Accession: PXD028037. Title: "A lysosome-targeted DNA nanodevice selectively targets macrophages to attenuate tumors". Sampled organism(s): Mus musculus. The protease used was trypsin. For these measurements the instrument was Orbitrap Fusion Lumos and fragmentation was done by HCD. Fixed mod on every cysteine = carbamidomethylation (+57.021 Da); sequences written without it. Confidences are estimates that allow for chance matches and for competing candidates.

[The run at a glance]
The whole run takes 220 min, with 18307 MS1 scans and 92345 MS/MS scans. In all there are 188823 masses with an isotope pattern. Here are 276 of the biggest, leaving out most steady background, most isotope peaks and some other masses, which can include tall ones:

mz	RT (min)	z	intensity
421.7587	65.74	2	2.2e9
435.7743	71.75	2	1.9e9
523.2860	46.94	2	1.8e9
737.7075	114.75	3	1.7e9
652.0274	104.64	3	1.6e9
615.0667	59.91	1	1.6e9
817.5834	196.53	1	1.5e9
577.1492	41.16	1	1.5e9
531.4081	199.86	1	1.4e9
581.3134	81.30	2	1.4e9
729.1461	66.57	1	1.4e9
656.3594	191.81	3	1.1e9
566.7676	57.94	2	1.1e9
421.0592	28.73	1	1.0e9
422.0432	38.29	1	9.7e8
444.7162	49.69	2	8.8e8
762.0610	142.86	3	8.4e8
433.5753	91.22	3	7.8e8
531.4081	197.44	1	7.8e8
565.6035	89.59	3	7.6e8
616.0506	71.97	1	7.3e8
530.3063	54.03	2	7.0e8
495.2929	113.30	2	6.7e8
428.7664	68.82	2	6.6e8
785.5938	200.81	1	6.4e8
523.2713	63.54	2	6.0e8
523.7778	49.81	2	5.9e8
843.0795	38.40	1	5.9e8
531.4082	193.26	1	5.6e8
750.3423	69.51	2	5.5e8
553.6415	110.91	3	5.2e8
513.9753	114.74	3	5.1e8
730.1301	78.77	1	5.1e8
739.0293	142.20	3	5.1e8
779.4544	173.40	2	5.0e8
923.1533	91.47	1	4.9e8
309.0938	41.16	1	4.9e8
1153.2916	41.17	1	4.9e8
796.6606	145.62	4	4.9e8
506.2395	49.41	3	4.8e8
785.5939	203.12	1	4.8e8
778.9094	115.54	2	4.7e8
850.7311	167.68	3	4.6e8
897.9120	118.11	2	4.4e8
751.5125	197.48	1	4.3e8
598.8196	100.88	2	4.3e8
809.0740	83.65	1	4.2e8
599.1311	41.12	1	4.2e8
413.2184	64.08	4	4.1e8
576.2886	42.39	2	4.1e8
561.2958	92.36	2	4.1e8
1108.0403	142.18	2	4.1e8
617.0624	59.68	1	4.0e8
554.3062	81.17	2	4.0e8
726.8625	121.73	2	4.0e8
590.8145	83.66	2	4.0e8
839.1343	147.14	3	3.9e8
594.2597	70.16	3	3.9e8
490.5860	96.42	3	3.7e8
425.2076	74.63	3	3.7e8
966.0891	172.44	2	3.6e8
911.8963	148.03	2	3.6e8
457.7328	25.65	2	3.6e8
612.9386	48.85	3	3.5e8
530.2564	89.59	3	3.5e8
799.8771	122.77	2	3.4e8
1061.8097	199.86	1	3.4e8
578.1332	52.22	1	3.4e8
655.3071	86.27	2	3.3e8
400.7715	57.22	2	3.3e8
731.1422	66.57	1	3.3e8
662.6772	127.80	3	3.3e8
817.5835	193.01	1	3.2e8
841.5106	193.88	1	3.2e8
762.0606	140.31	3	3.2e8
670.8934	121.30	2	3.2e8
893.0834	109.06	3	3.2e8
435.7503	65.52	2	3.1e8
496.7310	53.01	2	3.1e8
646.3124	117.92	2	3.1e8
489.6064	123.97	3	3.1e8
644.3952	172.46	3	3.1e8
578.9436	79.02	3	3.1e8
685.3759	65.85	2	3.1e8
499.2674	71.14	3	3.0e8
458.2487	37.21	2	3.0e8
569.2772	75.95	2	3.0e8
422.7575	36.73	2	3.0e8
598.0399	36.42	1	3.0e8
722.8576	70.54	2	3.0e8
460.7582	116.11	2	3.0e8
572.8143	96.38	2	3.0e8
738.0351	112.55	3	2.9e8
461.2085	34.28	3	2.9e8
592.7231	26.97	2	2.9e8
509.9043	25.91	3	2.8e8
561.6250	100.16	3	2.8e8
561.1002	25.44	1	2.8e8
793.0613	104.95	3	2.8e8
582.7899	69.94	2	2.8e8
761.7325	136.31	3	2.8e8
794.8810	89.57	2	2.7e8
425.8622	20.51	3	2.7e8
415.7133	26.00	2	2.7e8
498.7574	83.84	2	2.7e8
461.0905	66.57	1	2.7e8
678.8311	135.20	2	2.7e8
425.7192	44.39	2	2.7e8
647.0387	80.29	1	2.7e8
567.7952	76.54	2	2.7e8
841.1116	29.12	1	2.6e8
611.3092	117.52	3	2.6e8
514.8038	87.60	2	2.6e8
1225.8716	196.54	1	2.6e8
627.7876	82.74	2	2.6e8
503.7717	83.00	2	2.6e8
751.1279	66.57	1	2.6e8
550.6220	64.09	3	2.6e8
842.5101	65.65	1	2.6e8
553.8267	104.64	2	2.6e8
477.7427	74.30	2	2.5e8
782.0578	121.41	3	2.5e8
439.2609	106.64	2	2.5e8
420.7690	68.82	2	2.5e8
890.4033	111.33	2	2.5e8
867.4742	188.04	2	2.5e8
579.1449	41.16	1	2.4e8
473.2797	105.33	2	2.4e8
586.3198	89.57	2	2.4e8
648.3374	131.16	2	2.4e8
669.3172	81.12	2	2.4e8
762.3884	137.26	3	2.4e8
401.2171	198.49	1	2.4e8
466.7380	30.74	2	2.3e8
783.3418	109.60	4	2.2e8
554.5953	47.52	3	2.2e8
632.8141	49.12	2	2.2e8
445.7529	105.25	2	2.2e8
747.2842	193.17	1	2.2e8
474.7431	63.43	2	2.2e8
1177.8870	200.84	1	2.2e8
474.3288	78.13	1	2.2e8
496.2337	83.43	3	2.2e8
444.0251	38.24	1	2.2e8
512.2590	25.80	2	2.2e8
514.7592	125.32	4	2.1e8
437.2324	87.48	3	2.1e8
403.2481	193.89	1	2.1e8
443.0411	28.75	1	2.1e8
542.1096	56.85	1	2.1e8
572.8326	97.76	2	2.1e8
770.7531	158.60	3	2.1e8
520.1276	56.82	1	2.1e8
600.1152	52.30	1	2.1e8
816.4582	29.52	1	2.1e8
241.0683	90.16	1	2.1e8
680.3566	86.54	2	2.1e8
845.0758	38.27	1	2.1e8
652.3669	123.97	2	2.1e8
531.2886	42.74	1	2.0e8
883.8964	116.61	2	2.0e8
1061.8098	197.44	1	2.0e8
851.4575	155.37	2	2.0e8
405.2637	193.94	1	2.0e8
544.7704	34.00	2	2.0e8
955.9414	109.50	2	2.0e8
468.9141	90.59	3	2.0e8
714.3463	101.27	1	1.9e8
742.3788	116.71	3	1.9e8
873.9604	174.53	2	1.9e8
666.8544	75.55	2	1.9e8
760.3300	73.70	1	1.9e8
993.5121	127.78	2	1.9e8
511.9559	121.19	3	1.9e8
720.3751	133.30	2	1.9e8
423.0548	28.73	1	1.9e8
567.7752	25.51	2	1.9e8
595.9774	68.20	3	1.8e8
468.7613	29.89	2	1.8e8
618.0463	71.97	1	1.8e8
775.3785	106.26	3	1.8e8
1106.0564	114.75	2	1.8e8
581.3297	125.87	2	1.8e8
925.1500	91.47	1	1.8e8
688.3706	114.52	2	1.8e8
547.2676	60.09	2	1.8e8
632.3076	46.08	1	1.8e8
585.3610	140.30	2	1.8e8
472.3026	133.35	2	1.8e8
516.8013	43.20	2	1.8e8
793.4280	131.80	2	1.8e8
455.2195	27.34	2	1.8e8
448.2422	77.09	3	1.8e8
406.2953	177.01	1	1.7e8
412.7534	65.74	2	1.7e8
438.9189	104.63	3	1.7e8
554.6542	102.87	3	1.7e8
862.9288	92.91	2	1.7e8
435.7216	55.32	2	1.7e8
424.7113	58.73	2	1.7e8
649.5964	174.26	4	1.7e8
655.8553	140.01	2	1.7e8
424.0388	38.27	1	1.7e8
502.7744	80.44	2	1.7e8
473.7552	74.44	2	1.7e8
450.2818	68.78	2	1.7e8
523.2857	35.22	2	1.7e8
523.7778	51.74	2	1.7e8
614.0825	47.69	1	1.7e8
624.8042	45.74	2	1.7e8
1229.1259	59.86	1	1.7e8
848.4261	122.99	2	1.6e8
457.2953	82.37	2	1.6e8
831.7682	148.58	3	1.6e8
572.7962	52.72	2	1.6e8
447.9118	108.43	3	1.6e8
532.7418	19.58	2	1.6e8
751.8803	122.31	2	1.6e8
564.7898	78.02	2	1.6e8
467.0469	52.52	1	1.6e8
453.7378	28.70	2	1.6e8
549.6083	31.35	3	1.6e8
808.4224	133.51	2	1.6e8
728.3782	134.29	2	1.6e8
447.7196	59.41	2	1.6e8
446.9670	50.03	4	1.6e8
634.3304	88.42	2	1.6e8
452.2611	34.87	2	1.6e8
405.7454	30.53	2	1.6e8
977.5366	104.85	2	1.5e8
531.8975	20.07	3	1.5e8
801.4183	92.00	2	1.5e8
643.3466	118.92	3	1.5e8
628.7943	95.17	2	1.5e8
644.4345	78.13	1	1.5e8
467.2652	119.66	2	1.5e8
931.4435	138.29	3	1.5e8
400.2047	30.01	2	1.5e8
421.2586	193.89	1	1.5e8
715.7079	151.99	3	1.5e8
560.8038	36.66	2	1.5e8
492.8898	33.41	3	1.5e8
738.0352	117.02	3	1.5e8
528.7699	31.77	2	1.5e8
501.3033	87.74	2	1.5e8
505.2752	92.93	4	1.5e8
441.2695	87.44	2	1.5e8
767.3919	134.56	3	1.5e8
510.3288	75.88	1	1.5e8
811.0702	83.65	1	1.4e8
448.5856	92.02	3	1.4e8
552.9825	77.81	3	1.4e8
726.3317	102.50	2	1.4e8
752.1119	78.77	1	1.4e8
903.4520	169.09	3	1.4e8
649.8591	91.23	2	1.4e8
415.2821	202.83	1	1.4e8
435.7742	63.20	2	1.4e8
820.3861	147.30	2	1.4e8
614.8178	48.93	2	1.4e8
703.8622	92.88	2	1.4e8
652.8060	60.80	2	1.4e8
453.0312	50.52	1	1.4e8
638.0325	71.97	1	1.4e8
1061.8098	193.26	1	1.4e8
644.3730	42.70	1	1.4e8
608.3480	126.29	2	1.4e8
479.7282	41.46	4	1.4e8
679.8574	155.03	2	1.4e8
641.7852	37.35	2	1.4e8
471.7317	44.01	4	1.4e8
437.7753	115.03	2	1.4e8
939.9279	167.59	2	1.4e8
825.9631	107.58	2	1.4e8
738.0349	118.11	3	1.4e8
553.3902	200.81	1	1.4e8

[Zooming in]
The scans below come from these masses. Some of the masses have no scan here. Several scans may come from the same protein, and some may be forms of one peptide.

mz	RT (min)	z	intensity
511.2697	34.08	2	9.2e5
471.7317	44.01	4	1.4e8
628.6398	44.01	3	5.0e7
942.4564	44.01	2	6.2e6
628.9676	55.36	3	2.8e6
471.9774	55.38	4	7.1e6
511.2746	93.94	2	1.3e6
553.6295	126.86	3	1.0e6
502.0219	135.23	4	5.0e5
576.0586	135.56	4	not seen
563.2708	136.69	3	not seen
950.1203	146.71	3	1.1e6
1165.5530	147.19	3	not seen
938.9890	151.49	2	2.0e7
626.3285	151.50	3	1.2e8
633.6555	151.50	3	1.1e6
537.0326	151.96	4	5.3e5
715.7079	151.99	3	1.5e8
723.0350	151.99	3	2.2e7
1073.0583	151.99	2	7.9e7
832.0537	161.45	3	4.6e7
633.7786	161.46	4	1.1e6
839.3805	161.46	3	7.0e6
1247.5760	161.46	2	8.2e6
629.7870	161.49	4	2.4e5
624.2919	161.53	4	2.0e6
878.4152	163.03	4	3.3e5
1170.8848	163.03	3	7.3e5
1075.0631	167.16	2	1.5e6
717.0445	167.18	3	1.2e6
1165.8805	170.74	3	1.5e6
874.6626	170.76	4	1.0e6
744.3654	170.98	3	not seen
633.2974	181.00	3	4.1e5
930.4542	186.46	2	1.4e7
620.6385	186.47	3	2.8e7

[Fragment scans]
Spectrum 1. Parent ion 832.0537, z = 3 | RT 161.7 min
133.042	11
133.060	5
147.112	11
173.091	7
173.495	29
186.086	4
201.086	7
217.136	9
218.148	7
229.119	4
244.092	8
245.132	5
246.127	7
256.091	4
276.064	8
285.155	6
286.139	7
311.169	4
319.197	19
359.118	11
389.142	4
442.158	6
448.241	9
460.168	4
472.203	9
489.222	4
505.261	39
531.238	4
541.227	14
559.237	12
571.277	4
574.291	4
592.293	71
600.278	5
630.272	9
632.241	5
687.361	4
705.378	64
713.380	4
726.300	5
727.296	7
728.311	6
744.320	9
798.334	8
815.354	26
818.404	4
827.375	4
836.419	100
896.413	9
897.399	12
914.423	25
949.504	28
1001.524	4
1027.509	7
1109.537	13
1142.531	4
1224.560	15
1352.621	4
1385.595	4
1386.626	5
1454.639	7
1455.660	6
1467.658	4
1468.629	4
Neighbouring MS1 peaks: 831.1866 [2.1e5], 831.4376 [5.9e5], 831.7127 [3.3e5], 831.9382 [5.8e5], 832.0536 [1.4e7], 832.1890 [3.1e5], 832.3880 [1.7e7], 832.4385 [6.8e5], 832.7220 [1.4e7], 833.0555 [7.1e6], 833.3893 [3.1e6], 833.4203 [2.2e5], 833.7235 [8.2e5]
Candidate sequences:
1. AEGSDVANAVLDGADCIMLSGETAK - 0.99
Peak identities: immonium C(cam) 133.04; y1 147.11; a2 173.09; int. AN 186.09; b2 201.09; int. IM-28 217.14; y2 218.15; int. LD 229.12; int. DGA 244.09; int. IM 245.13; int. DC 276.06; int. VAN 285.16; int. DVA 286.14; y3 319.20; int. DGAD 359.12; b5-18 442.16; y4 448.24; b5 460.17; y5 505.26; a6 531.24; b6-18 541.23; b6 559.24; y6 592.29; b7 630.27; y7-18 687.36; y7 705.38; b8-18 726.30; b8-17 727.30; b8 744.32; b9-17 798.33; b9 815.35; y8-18 818.40; y8 836.42; b10-18 896.41; b10-17 897.40; b10 914.42; y9 949.50; b11 1027.51; y10 1109.54; b12 1142.53; y11 1224.56; y13 1352.62; y14 1467.66

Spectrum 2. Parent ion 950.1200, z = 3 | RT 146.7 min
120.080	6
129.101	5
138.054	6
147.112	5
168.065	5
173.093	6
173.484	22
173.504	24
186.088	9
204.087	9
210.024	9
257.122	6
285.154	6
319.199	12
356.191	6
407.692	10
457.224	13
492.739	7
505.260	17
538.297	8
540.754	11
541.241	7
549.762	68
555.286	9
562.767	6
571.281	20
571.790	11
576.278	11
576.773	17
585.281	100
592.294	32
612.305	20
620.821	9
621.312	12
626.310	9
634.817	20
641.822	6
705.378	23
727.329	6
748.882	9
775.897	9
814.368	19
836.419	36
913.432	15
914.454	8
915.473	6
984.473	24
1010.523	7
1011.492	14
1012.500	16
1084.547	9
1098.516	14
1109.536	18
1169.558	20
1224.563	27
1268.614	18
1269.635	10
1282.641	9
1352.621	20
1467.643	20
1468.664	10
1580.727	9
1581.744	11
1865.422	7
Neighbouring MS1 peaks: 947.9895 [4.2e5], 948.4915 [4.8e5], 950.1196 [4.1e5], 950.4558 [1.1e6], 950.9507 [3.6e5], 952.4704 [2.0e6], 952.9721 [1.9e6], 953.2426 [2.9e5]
Against scan 1, this peptide measures about 354.20 Da heavier. The peaks in common include scan 1's y5, y6, y7, y8, y10, y11, y13 and y14. Moved by the same mass: that scan's b2 to 555.29 (b5 here), b5 to 814.37 (b8 here), b6 to 913.43 (b9 here), b7 to 984.47 (b10 here), b8 to 1098.52 (b11 here).
Candidate sequences:
1. PTRAEGSDVANAVLDGADCIMLSGETAK - 0.99
Peak identities: y1-18 129.10; y1 147.11; int. TA 173.09; int. AN 186.09; int. ANA 257.12; int. VAN 285.15; y3 319.20; int. VANA 356.19; b8^2 407.69; b9^2 457.22; b10^2 492.74; y5 505.26; b11-18^2 540.75; b11-17^2 541.24; b11^2 549.76; b5 555.29; b12-18^2 576.28; b12-17^2 576.77; b12^2 585.28; y6 592.29; b6 612.31; b13-17^2 626.31; b13^2 634.82; y7 705.38; b15^2 748.88; b8 814.37; y8 836.42; b9 913.43; b10 984.47; b11 1098.52; y10 1109.54; b12 1169.56; y11 1224.56; b13 1268.61; y13 1352.62; y14 1467.64; y15 1580.73; y15 isotope 1581.74

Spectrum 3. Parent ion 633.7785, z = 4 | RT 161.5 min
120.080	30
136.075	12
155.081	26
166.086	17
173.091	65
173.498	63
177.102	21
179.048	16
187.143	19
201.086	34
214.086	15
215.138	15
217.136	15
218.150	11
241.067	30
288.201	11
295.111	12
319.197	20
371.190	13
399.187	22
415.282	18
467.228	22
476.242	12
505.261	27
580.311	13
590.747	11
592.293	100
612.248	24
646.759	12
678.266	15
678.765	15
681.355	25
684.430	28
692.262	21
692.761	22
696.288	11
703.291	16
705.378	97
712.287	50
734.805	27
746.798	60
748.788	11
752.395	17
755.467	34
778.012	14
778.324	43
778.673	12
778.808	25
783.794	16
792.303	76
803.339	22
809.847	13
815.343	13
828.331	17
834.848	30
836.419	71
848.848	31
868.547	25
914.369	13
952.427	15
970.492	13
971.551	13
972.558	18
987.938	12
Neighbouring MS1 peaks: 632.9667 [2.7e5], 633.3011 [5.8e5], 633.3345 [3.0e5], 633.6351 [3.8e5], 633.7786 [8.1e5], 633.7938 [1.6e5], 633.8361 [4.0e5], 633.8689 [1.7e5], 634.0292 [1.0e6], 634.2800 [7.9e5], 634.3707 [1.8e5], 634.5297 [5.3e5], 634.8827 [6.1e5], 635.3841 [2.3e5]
Candidate sequences:
1. AEGSDVANAVLDGADCIMLSGETAK plus a calcium ion in place of two protons (+37.947 Da), site not determined - 0.40
Peak identities: a2 173.09; b2 201.09; y2 218.15; y3 319.20; y5 505.26; y6 592.29; y7 705.38; y15^2 809.85; b9 815.34; y8 836.42

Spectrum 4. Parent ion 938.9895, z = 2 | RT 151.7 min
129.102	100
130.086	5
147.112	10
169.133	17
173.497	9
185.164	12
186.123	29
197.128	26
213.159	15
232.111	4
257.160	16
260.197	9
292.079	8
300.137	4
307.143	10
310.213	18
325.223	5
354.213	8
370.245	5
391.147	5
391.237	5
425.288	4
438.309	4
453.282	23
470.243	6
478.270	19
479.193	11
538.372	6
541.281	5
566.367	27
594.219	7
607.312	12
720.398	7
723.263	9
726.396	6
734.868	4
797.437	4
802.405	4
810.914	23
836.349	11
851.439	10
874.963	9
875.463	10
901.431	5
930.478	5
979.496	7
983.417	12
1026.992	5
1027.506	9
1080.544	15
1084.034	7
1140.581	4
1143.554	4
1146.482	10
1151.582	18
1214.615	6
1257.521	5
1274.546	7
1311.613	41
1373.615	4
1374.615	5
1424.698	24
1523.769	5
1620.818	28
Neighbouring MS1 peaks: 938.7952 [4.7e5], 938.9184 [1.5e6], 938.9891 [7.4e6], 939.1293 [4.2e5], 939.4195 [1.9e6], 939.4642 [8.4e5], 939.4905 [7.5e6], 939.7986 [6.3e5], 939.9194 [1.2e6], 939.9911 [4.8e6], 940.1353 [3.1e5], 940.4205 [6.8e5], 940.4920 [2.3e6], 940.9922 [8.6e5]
Candidate sequences:
1. AGKPVICATQMLESMIK - 0.99
Peak identities: y1-18 129.10; y1-17 130.09; y1 147.11; int. PV-28 169.13; int. VI-28 185.16; int. GK 186.12; int. PV 197.13; int. VI 213.16; b3 257.16; y2 260.20; int. PVI 310.21; int. KPV 325.22; b4 354.21; y3 391.24; a5 425.29; int. KPVI 438.31; b5 453.28; int. PVIC 470.24; y4 478.27; a6 538.37; int. PVICA 541.28; b6 566.37; y5 607.31; y6 720.40; b7 726.40; b14-18^2 734.87; b8 797.44; y14-17^2 802.41; y14^2 810.91; y7 851.44; y15^2 874.96; y15^2 isotope 875.46; prec-17^2 930.48; y8 979.50; y9 1080.54; y10 1151.58; y11 1311.61; y12 1424.70; y13 1523.77; y14 1620.82

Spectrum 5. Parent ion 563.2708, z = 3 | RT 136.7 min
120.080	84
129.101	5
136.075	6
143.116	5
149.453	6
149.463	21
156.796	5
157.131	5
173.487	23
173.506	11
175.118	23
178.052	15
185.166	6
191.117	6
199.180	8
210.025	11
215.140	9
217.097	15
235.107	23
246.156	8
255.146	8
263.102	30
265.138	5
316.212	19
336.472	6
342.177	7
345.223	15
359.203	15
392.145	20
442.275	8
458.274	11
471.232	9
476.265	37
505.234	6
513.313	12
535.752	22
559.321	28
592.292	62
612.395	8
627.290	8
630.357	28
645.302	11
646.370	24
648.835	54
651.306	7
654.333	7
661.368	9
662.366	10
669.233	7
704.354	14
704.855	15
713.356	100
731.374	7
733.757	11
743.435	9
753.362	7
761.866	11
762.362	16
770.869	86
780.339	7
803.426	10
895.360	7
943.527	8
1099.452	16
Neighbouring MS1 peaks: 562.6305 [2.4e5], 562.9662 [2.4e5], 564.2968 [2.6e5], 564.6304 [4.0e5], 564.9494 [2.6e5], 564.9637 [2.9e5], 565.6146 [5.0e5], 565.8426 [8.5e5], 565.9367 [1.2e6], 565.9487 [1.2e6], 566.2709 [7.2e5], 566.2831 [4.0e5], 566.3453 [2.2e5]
Candidate sequences:
1. FDEILEASDGIMVAR with a sodium ion in place of a proton (+21.982 Da) (unlocalised) - 0.90
Peak identities: immonium F 120.08; y1 175.12; a2 235.11; y2 246.16; b2 263.10; y3 345.22; b3 392.15; y9^2 471.23; y4 476.27; b4 505.23; y10^2 535.75; y11^2 592.29; y6 646.37; y12^2 648.84; y13-18^2 704.35; y13-18^2 isotope 704.86; y13^2 713.36; y14-18^2 761.87; y14-17^2 762.36; y14^2 770.87; b10 1099.45

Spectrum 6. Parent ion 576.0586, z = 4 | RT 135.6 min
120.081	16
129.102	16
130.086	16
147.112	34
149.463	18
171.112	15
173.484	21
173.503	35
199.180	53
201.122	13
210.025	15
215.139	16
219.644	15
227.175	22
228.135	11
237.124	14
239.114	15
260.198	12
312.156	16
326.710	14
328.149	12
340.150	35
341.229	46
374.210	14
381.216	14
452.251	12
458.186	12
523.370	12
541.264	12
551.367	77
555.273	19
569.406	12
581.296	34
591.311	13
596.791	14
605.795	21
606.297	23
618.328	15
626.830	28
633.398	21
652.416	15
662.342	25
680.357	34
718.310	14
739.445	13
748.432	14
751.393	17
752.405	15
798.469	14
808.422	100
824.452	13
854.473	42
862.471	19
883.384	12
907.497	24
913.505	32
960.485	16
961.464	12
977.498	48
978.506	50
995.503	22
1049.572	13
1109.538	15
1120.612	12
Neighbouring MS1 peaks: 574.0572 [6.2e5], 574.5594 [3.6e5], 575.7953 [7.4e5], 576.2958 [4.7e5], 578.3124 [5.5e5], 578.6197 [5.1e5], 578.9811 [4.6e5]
Candidate sequences:
1. RLAPITSDPTEAAAVGAVEASFK - 0.99
Peak identities: immonium F 120.08; y1-18 129.10; y1-17 130.09; y1 147.11; int. AV 171.11; int. IT 215.14; b4^2 219.64; int. AVG 228.14; b6^2 326.71; int. PTE 328.15; b3 341.23; y3 381.22; y4 452.25; a5 523.37; int. PTEAAA 541.26; b5 551.37; y5 581.30; b11^2 591.31; b12-17^2 618.33; b12^2 626.83; b6 652.42; b13^2 662.34; y6 680.36; b7 739.45; y7 751.39; y8 808.42; b8 854.47; y9 907.50; y10 978.51; b21-18^2 995.50; y11 1049.57; y12 1120.61

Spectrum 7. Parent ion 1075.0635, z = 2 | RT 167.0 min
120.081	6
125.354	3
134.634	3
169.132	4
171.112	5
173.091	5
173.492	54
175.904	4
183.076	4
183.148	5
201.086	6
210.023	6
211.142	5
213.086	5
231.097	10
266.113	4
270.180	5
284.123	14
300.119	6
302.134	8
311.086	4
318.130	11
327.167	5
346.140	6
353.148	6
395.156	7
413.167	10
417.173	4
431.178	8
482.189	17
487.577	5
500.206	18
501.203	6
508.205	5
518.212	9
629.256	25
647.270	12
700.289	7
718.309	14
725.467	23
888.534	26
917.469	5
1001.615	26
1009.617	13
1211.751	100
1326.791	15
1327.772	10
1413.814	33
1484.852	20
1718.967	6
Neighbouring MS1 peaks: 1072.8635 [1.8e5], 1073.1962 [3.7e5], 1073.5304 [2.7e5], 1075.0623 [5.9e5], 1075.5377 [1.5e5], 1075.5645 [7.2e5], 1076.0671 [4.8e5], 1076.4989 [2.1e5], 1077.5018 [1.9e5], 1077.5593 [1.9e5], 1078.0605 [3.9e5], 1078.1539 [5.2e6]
Candidate sequences:
1. EATESFASDPILYRPVAVAL - 0.99
Peak identities: immonium F 120.08; int. VA 171.11; a2 173.09; b2-18 183.08; b2 201.09; int. DP 213.09; int. TE 231.10; int. VAV 270.18; b3-18 284.12; int. SDP 300.12; b3 302.13; int. TES 318.13; b4-18 413.17; b4 431.18; b5-18 500.21; b5 518.21; b6-18 647.27; b7-18 718.31; y7 725.47; y8 888.53; y9 1001.62; y11 1211.75; y12 1326.79; y13 1413.81; y14 1484.85; y16 1718.97

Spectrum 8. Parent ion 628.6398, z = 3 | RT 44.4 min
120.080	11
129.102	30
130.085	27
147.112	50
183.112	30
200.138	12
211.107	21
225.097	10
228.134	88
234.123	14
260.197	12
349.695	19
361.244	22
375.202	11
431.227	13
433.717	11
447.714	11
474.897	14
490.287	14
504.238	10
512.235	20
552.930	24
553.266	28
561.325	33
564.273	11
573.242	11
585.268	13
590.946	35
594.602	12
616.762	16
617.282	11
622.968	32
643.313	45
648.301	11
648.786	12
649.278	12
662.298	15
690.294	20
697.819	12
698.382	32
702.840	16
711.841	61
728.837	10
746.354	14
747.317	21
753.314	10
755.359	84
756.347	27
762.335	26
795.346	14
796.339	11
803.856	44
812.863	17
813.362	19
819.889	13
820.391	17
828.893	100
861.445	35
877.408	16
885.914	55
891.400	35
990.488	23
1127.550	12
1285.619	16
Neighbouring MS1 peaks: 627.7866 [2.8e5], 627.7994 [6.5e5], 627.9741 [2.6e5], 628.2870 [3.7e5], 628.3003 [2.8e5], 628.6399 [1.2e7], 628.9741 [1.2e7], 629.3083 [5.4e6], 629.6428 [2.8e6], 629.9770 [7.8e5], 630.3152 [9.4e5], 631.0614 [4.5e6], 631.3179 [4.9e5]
Candidate sequences:
1. LNFSHGTHEYHAETIK - 0.99
Peak identities: immonium F 120.08; y1-18 129.10; y1-17 130.09; y1 147.11; a2 200.14; b2-17 211.11; int. SH 225.10; b2 228.13; y2 260.20; y6^2 349.70; y3 361.24; b3 375.20; y7^2 431.23; b8^2 447.71; y4 490.29; b9^2 512.24; y14^3 552.93; y14^3 isotope 553.27; y5 561.33; y9^2 564.27; y15^3 590.95; prec-17^3 622.97; y11^2 643.31; b11^2 662.30; b12^2 697.82; y6 698.38; y12-18^2 702.84; y12^2 711.84; y13-18^2 746.35; y13^2 755.36; b13^2 762.34; b14-18^2 803.86; b14^2 812.86; b14^2 isotope 813.36; y14-18^2 819.89; y14-18^2 isotope 820.39; y14^2 828.89; y7 861.45; y15^2 885.91; y8 990.49; y9 1127.55; y11 1285.62

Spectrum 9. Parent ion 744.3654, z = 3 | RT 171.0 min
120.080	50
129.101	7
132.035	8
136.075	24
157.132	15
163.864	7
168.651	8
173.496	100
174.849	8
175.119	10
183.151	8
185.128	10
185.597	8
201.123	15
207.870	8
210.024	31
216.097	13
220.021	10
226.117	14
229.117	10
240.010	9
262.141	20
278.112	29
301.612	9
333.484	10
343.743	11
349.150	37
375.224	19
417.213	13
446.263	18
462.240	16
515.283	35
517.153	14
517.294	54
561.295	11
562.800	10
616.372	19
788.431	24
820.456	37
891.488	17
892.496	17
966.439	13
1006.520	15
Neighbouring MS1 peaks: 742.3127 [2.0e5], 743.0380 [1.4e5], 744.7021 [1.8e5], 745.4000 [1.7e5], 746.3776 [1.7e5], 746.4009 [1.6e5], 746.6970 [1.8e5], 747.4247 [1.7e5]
Candidate sequences:
1. YNALVMSAFNNDAGFVAALDK - 0.99
Peak identities: immonium F 120.08; y1-18 129.10; immonium Y 136.08; int. AL-28 157.13; int. AL 185.13; int. LD-28 201.12; int. LD 229.12; y2 262.14; b2 278.11; b3 349.15; y3 375.22; y4 446.26; b4 462.24; y5 517.29; b5 561.30; y6 616.37; y8 820.46; y9 891.49; y9 isotope 892.50; y10 1006.52

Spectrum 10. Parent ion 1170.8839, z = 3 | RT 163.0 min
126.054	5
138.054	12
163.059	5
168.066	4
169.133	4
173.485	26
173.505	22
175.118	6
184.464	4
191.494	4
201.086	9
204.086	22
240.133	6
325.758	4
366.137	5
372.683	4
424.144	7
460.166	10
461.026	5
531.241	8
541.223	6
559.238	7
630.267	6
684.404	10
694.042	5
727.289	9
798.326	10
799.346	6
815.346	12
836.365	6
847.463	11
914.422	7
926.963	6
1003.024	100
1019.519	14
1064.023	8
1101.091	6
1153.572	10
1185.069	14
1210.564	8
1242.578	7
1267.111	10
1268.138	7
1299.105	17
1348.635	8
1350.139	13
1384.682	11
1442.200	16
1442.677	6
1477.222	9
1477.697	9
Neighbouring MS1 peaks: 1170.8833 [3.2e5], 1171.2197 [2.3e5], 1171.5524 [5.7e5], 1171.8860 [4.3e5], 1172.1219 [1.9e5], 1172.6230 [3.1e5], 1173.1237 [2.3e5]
Compared with scan 1, this peptide measures about 1016.49 Da heavier. Shared peaks include scan 1's b2, b5, b6, b7, b9 and b10.
Candidate sequences:
1. AEGSDVANAVLDGADCIM(ox)LSGETAKGDYPLEAVR - 0.90
Peak identities: y1 175.12; b2 201.09; b5 460.17; a6 531.24; b6-18 541.22; b6 559.24; b7 630.27; y6 684.40; b8-17 727.29; b9-17 798.33; b9 815.35; y7 847.46; b10 914.42; y17^2 926.96; y9 1019.52; y22^2 1185.07; y23-64^2 1210.56; y23^2 1242.58; y24-64^2 1267.11; y24^2 1299.11; y25^2 1348.64

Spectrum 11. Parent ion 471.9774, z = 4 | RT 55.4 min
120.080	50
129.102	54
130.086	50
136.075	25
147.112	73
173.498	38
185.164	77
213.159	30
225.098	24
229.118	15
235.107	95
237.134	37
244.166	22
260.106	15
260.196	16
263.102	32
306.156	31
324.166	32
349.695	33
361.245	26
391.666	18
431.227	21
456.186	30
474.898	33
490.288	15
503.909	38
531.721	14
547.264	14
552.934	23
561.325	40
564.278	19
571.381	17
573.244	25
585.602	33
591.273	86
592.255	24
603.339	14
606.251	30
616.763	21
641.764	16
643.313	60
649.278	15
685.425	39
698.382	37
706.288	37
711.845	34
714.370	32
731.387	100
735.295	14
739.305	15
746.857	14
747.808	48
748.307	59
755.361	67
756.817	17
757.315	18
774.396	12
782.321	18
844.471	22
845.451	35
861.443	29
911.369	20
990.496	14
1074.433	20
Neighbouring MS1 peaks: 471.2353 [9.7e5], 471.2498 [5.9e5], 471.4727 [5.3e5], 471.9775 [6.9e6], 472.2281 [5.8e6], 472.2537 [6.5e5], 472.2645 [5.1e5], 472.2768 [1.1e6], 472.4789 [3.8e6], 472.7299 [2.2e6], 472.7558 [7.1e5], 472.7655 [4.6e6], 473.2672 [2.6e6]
Against scan 8, the neutral mass is about 0.98 Da heavier. The peaks in common include scan 8's y7, y7^2, y8, y9^2, y11^2, y12^2, y13^2 and y14^3. Shifted by that mass, divided by the ion's charge: scan 8's b2 to 229.12, y15^3 to 591.27.
Candidate sequences:
1. LN(deam)FSHGTHEYHAETIK - 0.98
Peak identities: immonium F 120.08; y1-18 129.10; y1-17 130.09; immonium Y 136.08; y1 147.11; int. SH 225.10; b2 229.12; int. FS 235.11; y4-17^2 237.13; y2 260.20; int. N(deam)F 263.10; y6^2 349.70; y3 361.25; y7^2 431.23; y12^3 474.90; y4 490.29; y13^3 503.91; y14^3 552.93; y5 561.33; y9^2 564.28; y15^3 591.27; y11^2 643.31; y6 698.38; y12^2 711.85; y13^2 755.36; y7 861.44; y8 990.50

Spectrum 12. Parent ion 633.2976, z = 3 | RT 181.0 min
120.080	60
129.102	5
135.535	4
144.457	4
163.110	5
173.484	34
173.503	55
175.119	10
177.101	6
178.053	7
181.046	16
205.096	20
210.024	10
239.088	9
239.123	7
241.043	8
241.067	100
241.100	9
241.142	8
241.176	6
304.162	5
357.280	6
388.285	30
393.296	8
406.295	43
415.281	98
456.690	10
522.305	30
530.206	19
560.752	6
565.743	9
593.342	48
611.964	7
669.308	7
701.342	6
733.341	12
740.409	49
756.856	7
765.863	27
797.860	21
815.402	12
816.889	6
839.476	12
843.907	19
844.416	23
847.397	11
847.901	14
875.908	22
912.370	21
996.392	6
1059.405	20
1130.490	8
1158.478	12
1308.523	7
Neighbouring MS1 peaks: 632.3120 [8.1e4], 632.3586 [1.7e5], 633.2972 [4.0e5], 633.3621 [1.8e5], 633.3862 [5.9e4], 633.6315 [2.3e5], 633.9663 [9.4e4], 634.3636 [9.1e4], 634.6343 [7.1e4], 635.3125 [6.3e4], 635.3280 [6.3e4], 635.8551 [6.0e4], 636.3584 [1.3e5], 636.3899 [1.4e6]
Candidate sequences:
1. FGVEQDVDM(ox)VFASFIR, carrying a sodium ion in place of a proton (+21.982 Da) at an undetermined site - 0.90
Peak identities: immonium F 120.08; y1 175.12; a2 177.10; b2 205.10; b3 304.16; y4 522.31; y5 593.34; prec-64^3 611.96; y11^2 669.31; y12-64^2 701.34; y12^2 733.34; y6 740.41; y13-64^2 765.86; y13^2 797.86; y14-64^2 815.40; y7 839.48; y15-64^2 843.91; y15-64^2 isotope 844.42; y14^2 847.40; y14^2 isotope 847.90; y15^2 875.91; b8 912.37; b9 1059.41; b10 1158.48

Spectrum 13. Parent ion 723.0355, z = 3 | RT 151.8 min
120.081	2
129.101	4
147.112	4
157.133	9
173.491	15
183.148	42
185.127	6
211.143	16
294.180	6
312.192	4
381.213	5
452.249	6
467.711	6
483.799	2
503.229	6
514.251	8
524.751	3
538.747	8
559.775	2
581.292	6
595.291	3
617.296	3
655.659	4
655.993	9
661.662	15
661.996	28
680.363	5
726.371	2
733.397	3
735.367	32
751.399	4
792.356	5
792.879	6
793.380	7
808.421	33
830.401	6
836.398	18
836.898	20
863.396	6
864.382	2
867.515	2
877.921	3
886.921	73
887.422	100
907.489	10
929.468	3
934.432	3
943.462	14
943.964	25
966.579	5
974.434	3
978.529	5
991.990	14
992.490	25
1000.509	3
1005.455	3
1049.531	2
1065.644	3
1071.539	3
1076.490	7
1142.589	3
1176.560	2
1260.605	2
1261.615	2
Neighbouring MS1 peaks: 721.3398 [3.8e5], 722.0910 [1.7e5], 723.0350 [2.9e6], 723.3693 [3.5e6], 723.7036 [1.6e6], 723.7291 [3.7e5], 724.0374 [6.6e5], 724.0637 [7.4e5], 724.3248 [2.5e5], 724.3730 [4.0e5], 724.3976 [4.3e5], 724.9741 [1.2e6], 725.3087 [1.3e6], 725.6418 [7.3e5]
Candidate sequences: none found

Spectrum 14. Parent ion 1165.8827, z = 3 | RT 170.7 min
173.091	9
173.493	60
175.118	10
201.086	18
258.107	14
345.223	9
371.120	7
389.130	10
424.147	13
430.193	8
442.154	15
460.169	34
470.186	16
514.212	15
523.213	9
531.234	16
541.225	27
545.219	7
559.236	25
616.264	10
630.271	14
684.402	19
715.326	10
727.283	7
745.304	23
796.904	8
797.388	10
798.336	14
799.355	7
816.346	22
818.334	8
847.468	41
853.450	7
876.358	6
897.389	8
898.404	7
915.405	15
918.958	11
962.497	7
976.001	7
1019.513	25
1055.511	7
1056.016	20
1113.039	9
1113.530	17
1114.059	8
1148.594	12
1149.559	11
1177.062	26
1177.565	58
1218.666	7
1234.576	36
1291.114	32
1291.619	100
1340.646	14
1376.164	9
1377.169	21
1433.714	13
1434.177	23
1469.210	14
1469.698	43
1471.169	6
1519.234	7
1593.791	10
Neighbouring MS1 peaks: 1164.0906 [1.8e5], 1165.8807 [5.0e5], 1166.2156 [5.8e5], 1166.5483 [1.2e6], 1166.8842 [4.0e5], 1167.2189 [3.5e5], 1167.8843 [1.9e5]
Relative to scan 10, this peptide measures about 15.00 Da lighter. Shared peaks include scan 10's b2, b5, b6, b7, y1, y6, y7 and y9.
Candidate sequences:
1. AEGSDVAN(deam)AVLDGADCIMLSGETAKGDYPLEAVR - 0.99
Peak identities: a2 173.09; y1 175.12; b2 201.09; b3 258.11; y3 345.22; int. EGSD 389.13; b5-18 442.15; b5 460.17; b6-18 541.23; b6 559.24; b7 630.27; y6 684.40; b8-18 727.28; b8 745.30; y15^2 796.90; b9-18 798.34; b9 816.35; y7 847.47; y16^2 853.45; b10-18 897.39; b10 915.41; y17^2 918.96; y8 962.50; y9 1019.51; y19^2 1055.51; y20^2 1113.04; y22^2 1177.06; y22^2 isotope 1177.57; y11 1218.67; y23^2 1234.58; y24^2 1291.11; y25^2 1340.65; y26^2 1376.16; y28^2 1469.21

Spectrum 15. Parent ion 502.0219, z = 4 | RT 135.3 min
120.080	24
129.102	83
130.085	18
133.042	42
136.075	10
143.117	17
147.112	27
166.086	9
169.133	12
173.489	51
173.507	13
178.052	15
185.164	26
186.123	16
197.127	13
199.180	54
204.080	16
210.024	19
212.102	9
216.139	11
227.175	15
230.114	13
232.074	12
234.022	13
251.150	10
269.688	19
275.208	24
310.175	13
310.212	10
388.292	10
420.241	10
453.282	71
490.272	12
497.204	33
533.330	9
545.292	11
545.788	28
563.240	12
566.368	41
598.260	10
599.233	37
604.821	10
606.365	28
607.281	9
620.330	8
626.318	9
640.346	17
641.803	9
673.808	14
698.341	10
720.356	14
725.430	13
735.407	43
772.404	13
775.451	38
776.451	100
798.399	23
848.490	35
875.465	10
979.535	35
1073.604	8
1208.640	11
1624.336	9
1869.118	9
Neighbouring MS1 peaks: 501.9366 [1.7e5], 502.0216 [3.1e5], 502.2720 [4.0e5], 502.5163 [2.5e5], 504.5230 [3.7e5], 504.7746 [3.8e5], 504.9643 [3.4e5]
Against scan 4, this peptide measures about 128.09 Da heavier. Recurring here: that scan's b5, b6 and y1. Moved by the same mass: scan 4's y2 to 388.29 (y3 here), y4 to 606.37 (y5 here), y5 to 735.41 (y6 here), y6 to 848.49 (y7 here), y7 to 979.54 (y8 here).
Candidate sequences:
1. AGKPVICATQMLESMIKK - 0.99
Peak identities: b3-18^2 120.08; y1-18 129.10; y1-17 130.09; immonium C(cam) 133.04; y1 147.11; y2 275.21; int. PVI 310.21; y3 388.29; b5 453.28; y8^2 490.27; y9-18^2 545.29; y9-17^2 545.79; b6 566.37; y10^2 604.82; y5 606.37; b17^3 620.33; y11^2 640.35; y12^2 720.36; y6 735.41; y7 848.49; y8 979.54; y10 1208.64

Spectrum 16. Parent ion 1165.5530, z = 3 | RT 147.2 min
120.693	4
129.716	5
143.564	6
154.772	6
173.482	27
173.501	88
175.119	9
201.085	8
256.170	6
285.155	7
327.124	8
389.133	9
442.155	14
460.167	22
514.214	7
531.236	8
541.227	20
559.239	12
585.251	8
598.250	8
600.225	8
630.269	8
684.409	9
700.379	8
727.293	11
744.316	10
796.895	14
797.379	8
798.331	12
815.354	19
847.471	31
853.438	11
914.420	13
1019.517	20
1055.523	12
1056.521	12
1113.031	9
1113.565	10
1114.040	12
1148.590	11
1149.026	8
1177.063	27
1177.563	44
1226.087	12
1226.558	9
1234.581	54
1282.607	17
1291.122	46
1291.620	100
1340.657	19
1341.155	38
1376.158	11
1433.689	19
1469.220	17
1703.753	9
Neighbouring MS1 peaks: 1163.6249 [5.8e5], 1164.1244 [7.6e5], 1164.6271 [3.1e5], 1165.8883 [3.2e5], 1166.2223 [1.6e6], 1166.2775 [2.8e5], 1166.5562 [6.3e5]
Against scan 14, the neutral mass is about 0.99 Da lighter. Recurring here: scan 14's y16^2, y19^2, y20^2, y22^2, y23^2, y24^2, y25^2 and y26^2. Moved by the same mass: that scan's b8 to 744.32, b9 to 815.35, b10 to 914.42.
Candidate sequences:
1. AEGSDVANAVLDGADCIMLSGETAKGDYPLEAVR - 0.99
Peak identities: y1 175.12; b2 201.09; int. VAN 285.16; b4-18 327.12; int. EGSD 389.13; b5-18 442.16; b5 460.17; b6-18 541.23; b6 559.24; b7 630.27; y6 684.41; b8-17 727.29; b8 744.32; y15^2 796.90; b9-17 798.33; b9 815.35; y7 847.47; y16^2 853.44; b10 914.42; y9 1019.52; y19^2 1055.52; y20^2 1113.03; y22^2 1177.06; y22^2 isotope 1177.56; y23^2 1234.58; y24-17^2 1282.61; y24^2 1291.12; y24^2 isotope 1291.62; y25^2 1340.66; y25^2 isotope 1341.16; y26^2 1376.16

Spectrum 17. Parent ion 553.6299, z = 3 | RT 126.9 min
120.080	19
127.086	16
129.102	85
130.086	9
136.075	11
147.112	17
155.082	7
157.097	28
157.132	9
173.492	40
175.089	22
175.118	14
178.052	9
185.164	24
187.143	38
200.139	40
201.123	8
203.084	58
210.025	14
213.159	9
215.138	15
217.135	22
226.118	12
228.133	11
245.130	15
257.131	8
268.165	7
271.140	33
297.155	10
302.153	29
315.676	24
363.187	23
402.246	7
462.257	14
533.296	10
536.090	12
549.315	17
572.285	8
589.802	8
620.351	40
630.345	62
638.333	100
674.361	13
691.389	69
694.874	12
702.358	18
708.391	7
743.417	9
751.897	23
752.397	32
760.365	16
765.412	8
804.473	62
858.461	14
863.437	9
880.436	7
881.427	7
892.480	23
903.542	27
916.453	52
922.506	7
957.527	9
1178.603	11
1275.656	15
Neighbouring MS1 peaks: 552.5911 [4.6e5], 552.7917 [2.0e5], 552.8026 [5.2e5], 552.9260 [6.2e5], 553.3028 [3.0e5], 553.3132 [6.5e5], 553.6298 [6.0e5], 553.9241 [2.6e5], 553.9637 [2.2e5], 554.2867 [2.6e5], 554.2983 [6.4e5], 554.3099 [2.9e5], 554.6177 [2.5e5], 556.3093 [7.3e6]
Candidate sequences: no peptide assigned

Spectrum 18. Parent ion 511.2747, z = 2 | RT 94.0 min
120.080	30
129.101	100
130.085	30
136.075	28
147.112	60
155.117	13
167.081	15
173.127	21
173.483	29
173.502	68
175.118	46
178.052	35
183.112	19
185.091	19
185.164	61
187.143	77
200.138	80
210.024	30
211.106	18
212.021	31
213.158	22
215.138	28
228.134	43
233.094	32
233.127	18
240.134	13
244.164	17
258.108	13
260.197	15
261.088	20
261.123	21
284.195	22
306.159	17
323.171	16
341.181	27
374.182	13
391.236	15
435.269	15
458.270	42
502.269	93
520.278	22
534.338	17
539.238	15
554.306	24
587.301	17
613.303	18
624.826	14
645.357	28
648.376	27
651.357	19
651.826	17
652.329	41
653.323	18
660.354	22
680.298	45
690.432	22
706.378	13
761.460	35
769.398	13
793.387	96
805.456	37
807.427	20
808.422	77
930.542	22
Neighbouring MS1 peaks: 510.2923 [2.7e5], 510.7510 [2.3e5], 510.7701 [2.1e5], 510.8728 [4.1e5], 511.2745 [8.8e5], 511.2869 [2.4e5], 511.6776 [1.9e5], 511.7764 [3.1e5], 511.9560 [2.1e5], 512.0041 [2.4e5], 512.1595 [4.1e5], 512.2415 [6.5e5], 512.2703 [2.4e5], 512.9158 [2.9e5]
Candidate sequences:
1. EMLKEMIK - 0.99
Peak identities: y1-18 129.10; y1-17 130.09; y1 147.11; a2 233.09; y2 260.20; b2 261.09; y3 391.24; b4 502.27; y4 520.28; b5-18 613.30; y5 648.38; y6 761.46

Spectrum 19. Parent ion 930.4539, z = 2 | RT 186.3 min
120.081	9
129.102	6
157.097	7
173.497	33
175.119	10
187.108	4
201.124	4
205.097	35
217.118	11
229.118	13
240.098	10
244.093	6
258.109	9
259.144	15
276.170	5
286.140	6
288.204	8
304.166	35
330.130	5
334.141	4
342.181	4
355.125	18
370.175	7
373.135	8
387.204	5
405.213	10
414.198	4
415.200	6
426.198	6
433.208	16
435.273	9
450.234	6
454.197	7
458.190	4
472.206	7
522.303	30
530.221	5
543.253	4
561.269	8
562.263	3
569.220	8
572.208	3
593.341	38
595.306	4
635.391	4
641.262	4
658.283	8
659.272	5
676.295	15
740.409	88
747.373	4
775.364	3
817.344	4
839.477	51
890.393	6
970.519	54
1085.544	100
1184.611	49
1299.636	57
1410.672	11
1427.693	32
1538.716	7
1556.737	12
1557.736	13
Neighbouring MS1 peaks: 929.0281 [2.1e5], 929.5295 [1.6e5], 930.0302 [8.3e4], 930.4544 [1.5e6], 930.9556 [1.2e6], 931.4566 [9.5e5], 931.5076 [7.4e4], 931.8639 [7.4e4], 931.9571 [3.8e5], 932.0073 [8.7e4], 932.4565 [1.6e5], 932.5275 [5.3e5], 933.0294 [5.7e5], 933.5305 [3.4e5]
Relative to scan 12, the neutral mass is about 37.98 Da lighter. Recurring here: scan 12's b2, b3, y1, y4, y5, y6 and y7.
Candidate sequences:
1. FGVEQDVDMVFASFIR - 0.99
Peak identities: immonium F 120.08; int. GV-28 129.10; int. GV 157.10; y1 175.12; int. VE-28 201.12; b2 205.10; int. VE 229.12; int. EQ-18 240.10; int. QD 244.09; int. EQ 258.11; a3 276.17; int. GVE 286.14; y2 288.20; b3 304.17; int. DVD 330.13; int. EQD-18 355.13; int. EQD 373.14; a4 405.21; int. GVEQ 414.20; b4-18 415.20; b4 433.21; y3 435.27; int. QDVD 458.19; int. VEQD 472.21; y4 522.30; b5-18 543.25; b5 561.27; y5 593.34; b6-18 658.28; b6-17 659.27; b6 676.30; y6 740.41; b7 775.36; y7 839.48; b8 890.39; y8 970.52; y9 1085.54; y10 1184.61; y11 1299.64; y12-17 1410.67; y12 1427.69; y13-18 1538.72; y13 1556.74; y13 isotope 1557.74

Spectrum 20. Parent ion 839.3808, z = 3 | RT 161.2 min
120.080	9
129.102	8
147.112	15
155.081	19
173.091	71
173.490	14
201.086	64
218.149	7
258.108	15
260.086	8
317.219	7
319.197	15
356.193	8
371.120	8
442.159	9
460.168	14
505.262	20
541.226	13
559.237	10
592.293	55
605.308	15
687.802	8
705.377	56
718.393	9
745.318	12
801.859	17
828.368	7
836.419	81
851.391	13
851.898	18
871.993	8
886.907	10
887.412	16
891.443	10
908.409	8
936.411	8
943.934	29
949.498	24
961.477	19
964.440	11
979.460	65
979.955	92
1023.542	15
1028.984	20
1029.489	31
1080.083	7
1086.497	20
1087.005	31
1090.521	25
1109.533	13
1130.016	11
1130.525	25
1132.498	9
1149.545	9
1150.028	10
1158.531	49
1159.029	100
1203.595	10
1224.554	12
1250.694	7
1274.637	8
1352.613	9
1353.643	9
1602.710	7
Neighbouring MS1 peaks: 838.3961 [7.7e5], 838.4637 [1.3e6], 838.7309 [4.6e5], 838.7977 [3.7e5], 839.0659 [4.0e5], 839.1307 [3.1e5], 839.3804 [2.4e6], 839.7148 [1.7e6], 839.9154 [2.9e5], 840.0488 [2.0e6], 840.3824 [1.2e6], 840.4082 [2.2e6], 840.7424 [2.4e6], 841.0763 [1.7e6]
Compared with scan 1, the neutral mass is about 21.98 Da heavier. Recurring here: scan 1's y5, y6, y7, y8, y9, y10, y11 and y13.
Candidate sequences:
1. AEGSDVANAVLDGADCIMLSGETAK with a sodium ion in place of a proton (+21.982 Da); the site is not settled - 0.90
Peak identities: y1-18 129.10; y1 147.11; a2 173.09; b2 201.09; y2 218.15; b3 258.11; int. GSD 260.09; y3 319.20; int. VANA 356.19; b5-18 442.16; b5 460.17; y5 505.26; b6-18 541.23; b6 559.24; y6 592.29; y7 705.38; y14^2 745.32; y15^2 801.86; y8 836.42; y16^2 851.39; y16^2 isotope 851.90; y17^2 886.91; y17^2 isotope 887.41; y18^2 943.93; y9 949.50; y19^2 979.46; y19^2 isotope 979.96; y20^2 1028.98; y20^2 isotope 1029.49; y21^2 1086.50; y21^2 isotope 1087.01; y10 1109.53; y22^2 1130.02; y22^2 isotope 1130.53; y23^2 1158.53; y23^2 isotope 1159.03; y11 1224.55; y13 1352.61; y15 1602.71

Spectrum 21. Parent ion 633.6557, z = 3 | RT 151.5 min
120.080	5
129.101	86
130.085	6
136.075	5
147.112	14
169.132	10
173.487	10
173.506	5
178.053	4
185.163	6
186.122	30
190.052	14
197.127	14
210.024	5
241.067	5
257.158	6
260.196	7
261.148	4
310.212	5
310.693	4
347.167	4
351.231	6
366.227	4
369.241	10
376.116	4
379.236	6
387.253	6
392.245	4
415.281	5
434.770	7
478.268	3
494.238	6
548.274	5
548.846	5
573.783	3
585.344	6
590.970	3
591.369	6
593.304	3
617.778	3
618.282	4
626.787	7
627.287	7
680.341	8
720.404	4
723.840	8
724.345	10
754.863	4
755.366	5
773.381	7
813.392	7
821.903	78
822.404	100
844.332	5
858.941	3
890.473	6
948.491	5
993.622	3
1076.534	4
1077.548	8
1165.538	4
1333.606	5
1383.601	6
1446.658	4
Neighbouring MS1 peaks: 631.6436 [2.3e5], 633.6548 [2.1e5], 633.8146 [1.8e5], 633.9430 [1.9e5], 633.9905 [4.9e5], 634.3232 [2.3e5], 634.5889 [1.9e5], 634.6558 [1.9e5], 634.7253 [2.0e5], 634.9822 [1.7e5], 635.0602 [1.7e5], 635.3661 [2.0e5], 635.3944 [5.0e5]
Against scan 4, this peptide measures about 21.98 Da heavier. Shared peaks include scan 4's b3, y1, y2 and y4. Shifted by that mass, divided by the ion's charge: scan 4's y11 to 1333.61, y12 to 1446.66, y14^2 to 821.90.
Candidate sequences:
1. AGKPVICATQMLESMIK with a sodium ion in place of a proton (+21.982 Da); the site is not settled - 0.90
Peak identities: b3-18^2 120.08; y1-18 129.10; y1-17 130.09; y1 147.11; b3 257.16; y2 260.20; int. PVI 310.21; y4 478.27; y15^3 590.97; y12^2 723.84; y12^2 isotope 724.35; b14^2 754.86; b14^2 isotope 755.37; y13^2 773.38; y14-17^2 813.39; y14^2 821.90; y14^2 isotope 822.40; y11 1333.61; y12 1446.66

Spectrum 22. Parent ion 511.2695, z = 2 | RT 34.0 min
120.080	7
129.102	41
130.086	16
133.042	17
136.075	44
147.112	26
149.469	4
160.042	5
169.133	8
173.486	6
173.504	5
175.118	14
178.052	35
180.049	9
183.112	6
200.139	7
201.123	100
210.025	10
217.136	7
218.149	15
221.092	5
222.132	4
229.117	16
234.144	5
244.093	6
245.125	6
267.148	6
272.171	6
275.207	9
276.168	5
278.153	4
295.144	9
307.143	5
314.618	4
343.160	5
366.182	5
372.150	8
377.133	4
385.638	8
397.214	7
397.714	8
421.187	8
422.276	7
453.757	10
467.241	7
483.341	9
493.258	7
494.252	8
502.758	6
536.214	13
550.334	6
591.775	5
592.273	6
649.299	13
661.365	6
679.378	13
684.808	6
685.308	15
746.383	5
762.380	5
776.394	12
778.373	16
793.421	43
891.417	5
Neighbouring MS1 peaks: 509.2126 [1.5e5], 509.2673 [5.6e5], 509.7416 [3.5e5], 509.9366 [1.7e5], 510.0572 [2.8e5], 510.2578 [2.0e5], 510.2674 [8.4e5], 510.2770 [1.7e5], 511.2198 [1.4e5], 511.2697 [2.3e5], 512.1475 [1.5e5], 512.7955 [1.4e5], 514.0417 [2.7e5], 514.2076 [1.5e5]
Candidate sequences:
1. DLNEQFKK - 0.99
Peak identities: immonium F 120.08; y1-18 129.10; y1-17 130.09; y1 147.11; a2 201.12; b2 229.12; y2 275.21; b3 343.16; int. NEQ 372.15; y6^2 397.21; y3 422.28; y7^2 453.76; prec-17^2 502.76; y4 550.33; y5-18 661.37; y5 679.38; y6-17 776.39; y6 793.42

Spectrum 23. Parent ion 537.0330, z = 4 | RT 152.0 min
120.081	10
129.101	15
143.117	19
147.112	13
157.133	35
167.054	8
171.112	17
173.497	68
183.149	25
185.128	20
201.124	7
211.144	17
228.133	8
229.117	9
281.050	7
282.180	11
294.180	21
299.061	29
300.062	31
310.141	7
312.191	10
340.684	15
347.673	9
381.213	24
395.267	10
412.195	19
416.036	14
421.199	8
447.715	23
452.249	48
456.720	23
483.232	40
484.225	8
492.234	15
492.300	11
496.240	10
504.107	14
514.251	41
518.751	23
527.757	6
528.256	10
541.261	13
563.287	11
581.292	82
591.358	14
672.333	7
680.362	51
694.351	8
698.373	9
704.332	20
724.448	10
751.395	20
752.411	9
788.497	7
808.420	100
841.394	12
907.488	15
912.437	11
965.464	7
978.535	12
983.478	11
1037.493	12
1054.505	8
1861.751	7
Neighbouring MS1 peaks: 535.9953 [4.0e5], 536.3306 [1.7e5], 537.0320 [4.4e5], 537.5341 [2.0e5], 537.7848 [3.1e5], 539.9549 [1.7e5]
Relative to scan 6, this peptide measures about 156.10 Da lighter. The peaks in common include that scan's y1, y3, y4, y5, y6, y7, y8 and y9. Shifted by that mass: scan 6's b3 to 185.13 (b2 here), b5 to 395.27 (b4 here), b8 to 698.37 (b7 here).
Candidate sequences:
1. LAPITSDPTEAAAVGAVEASFK - 0.99
Peak identities: immonium F 120.08; y1-18 129.10; int. AV-28 143.12; y1 147.11; a2 157.13; int. AV 171.11; int. PI-28 183.15; b2 185.13; int. VE-28 201.12; int. PI 211.14; int. AVG 228.13; int. VE 229.12; b3 282.18; y2 294.18; int. PIT 312.19; y6^2 340.68; y3 381.21; b4 395.27; y4 452.25; int. PITSD 514.25; int. PTEAAA 541.26; y5-18 563.29; y5 581.29; y6 680.36; b7 698.37; y7 751.40; y8 808.42; y9 907.49; y10 978.54

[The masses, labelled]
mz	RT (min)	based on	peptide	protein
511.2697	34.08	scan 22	DLNEQFKK	Cul1
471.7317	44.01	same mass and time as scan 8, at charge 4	LNFSHGTHEYHAETIK	Pkm
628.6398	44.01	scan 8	LNFSHGTHEYHAETIK	Pkm
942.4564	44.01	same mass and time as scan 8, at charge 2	LNFSHGTHEYHAETIK	Pkm
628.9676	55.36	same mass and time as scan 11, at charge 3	LN(deam)FSHGTHEYHAETIK	Pkm
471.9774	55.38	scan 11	LN(deam)FSHGTHEYHAETIK	Pkm
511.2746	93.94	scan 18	EMLKEMIK	Pkm
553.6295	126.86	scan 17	unknown	-
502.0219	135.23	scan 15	AGKPVICATQMLESMIKK	Pkm
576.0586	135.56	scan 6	RLAPITSDPTEAAAVGAVEASFK	Pkm
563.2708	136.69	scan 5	FDEILEASDGIMVAR + a sodium ion in place of a proton (+21.982 Da) (site open)	Pkm
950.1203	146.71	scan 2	PTRAEGSDVANAVLDGADCIMLSGETAK	Pkm
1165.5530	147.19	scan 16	AEGSDVANAVLDGADCIMLSGETAKGDYPLEAVR	Pkm
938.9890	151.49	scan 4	AGKPVICATQMLESMIK	Pkm
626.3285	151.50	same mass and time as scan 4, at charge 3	AGKPVICATQMLESMIK	Pkm
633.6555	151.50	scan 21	AGKPVICATQMLESMIK and a sodium ion in place of a proton (+21.982 Da), position not fixed by the fragments	Pkm
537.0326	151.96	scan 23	LAPITSDPTEAAAVGAVEASFK	Pkm
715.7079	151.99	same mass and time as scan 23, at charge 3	LAPITSDPTEAAAVGAVEASFK	Pkm
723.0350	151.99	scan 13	unknown	-
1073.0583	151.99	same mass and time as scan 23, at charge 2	LAPITSDPTEAAAVGAVEASFK	Pkm
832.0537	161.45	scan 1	AEGSDVANAVLDGADCIMLSGETAK	Pkm
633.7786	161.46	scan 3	AEGSDVANAVLDGADCIMLSGETAK, carrying a calcium ion in place of two protons (+37.947 Da) at an undetermined site (only a guess)	Pkm, if the peptide is right
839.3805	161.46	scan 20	AEGSDVANAVLDGADCIMLSGETAK and a sodium ion in place of a proton (+21.982 Da), position not fixed by the fragments	Pkm
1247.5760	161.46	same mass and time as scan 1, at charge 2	AEGSDVANAVLDGADCIMLSGETAK	Pkm
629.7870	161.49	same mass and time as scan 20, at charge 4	AEGSDVANAVLDGADCIMLSGETAK plus a sodium ion in place of a proton (+21.982 Da), site not determined	Pkm
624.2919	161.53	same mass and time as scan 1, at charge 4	AEGSDVANAVLDGADCIMLSGETAK	Pkm
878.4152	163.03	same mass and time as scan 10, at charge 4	AEGSDVANAVLDGADCIM(ox)LSGETAKGDYPLEAVR	Pkm
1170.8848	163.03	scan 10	AEGSDVANAVLDGADCIM(ox)LSGETAKGDYPLEAVR	Pkm
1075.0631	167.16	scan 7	EATESFASDPILYRPVAVAL	Pkm
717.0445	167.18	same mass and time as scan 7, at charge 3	EATESFASDPILYRPVAVAL	Pkm
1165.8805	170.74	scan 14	AEGSDVAN(deam)AVLDGADCIMLSGETAKGDYPLEAVR	Pkm
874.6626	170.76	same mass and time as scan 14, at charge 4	AEGSDVAN(deam)AVLDGADCIMLSGETAKGDYPLEAVR	Pkm
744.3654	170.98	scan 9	YNALVMSAFNNDAGFVAALDK	Cul1
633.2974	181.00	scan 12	FGVEQDVDM(ox)VFASFIR with a sodium ion in place of a proton (+21.982 Da) (unlocalised)	Pkm
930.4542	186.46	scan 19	FGVEQDVDMVFASFIR	Pkm
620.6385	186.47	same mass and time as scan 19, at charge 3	FGVEQDVDMVFASFIR	Pkm

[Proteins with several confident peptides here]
- Scans 1, 2, 4, 5, 6, 7, 8, 10, 11, 12, 14, 15, 16, 18, 19, 20, 21 and 23: 12 peptides of Pyruvate kinase PKM (Pkm, P52480). These scans cover residues 59-66, 74-89, 93-112, 231-246, 280-294, 320-337, 340-376 and 400-422 of its 531 residues. Scan 3 may belong here too.
- Scans 9 and 22: 2 peptides of Cullin-1 (Cul1, Q9WTX6). These scans cover residues 377-397 and 516-523 of its 776 residues.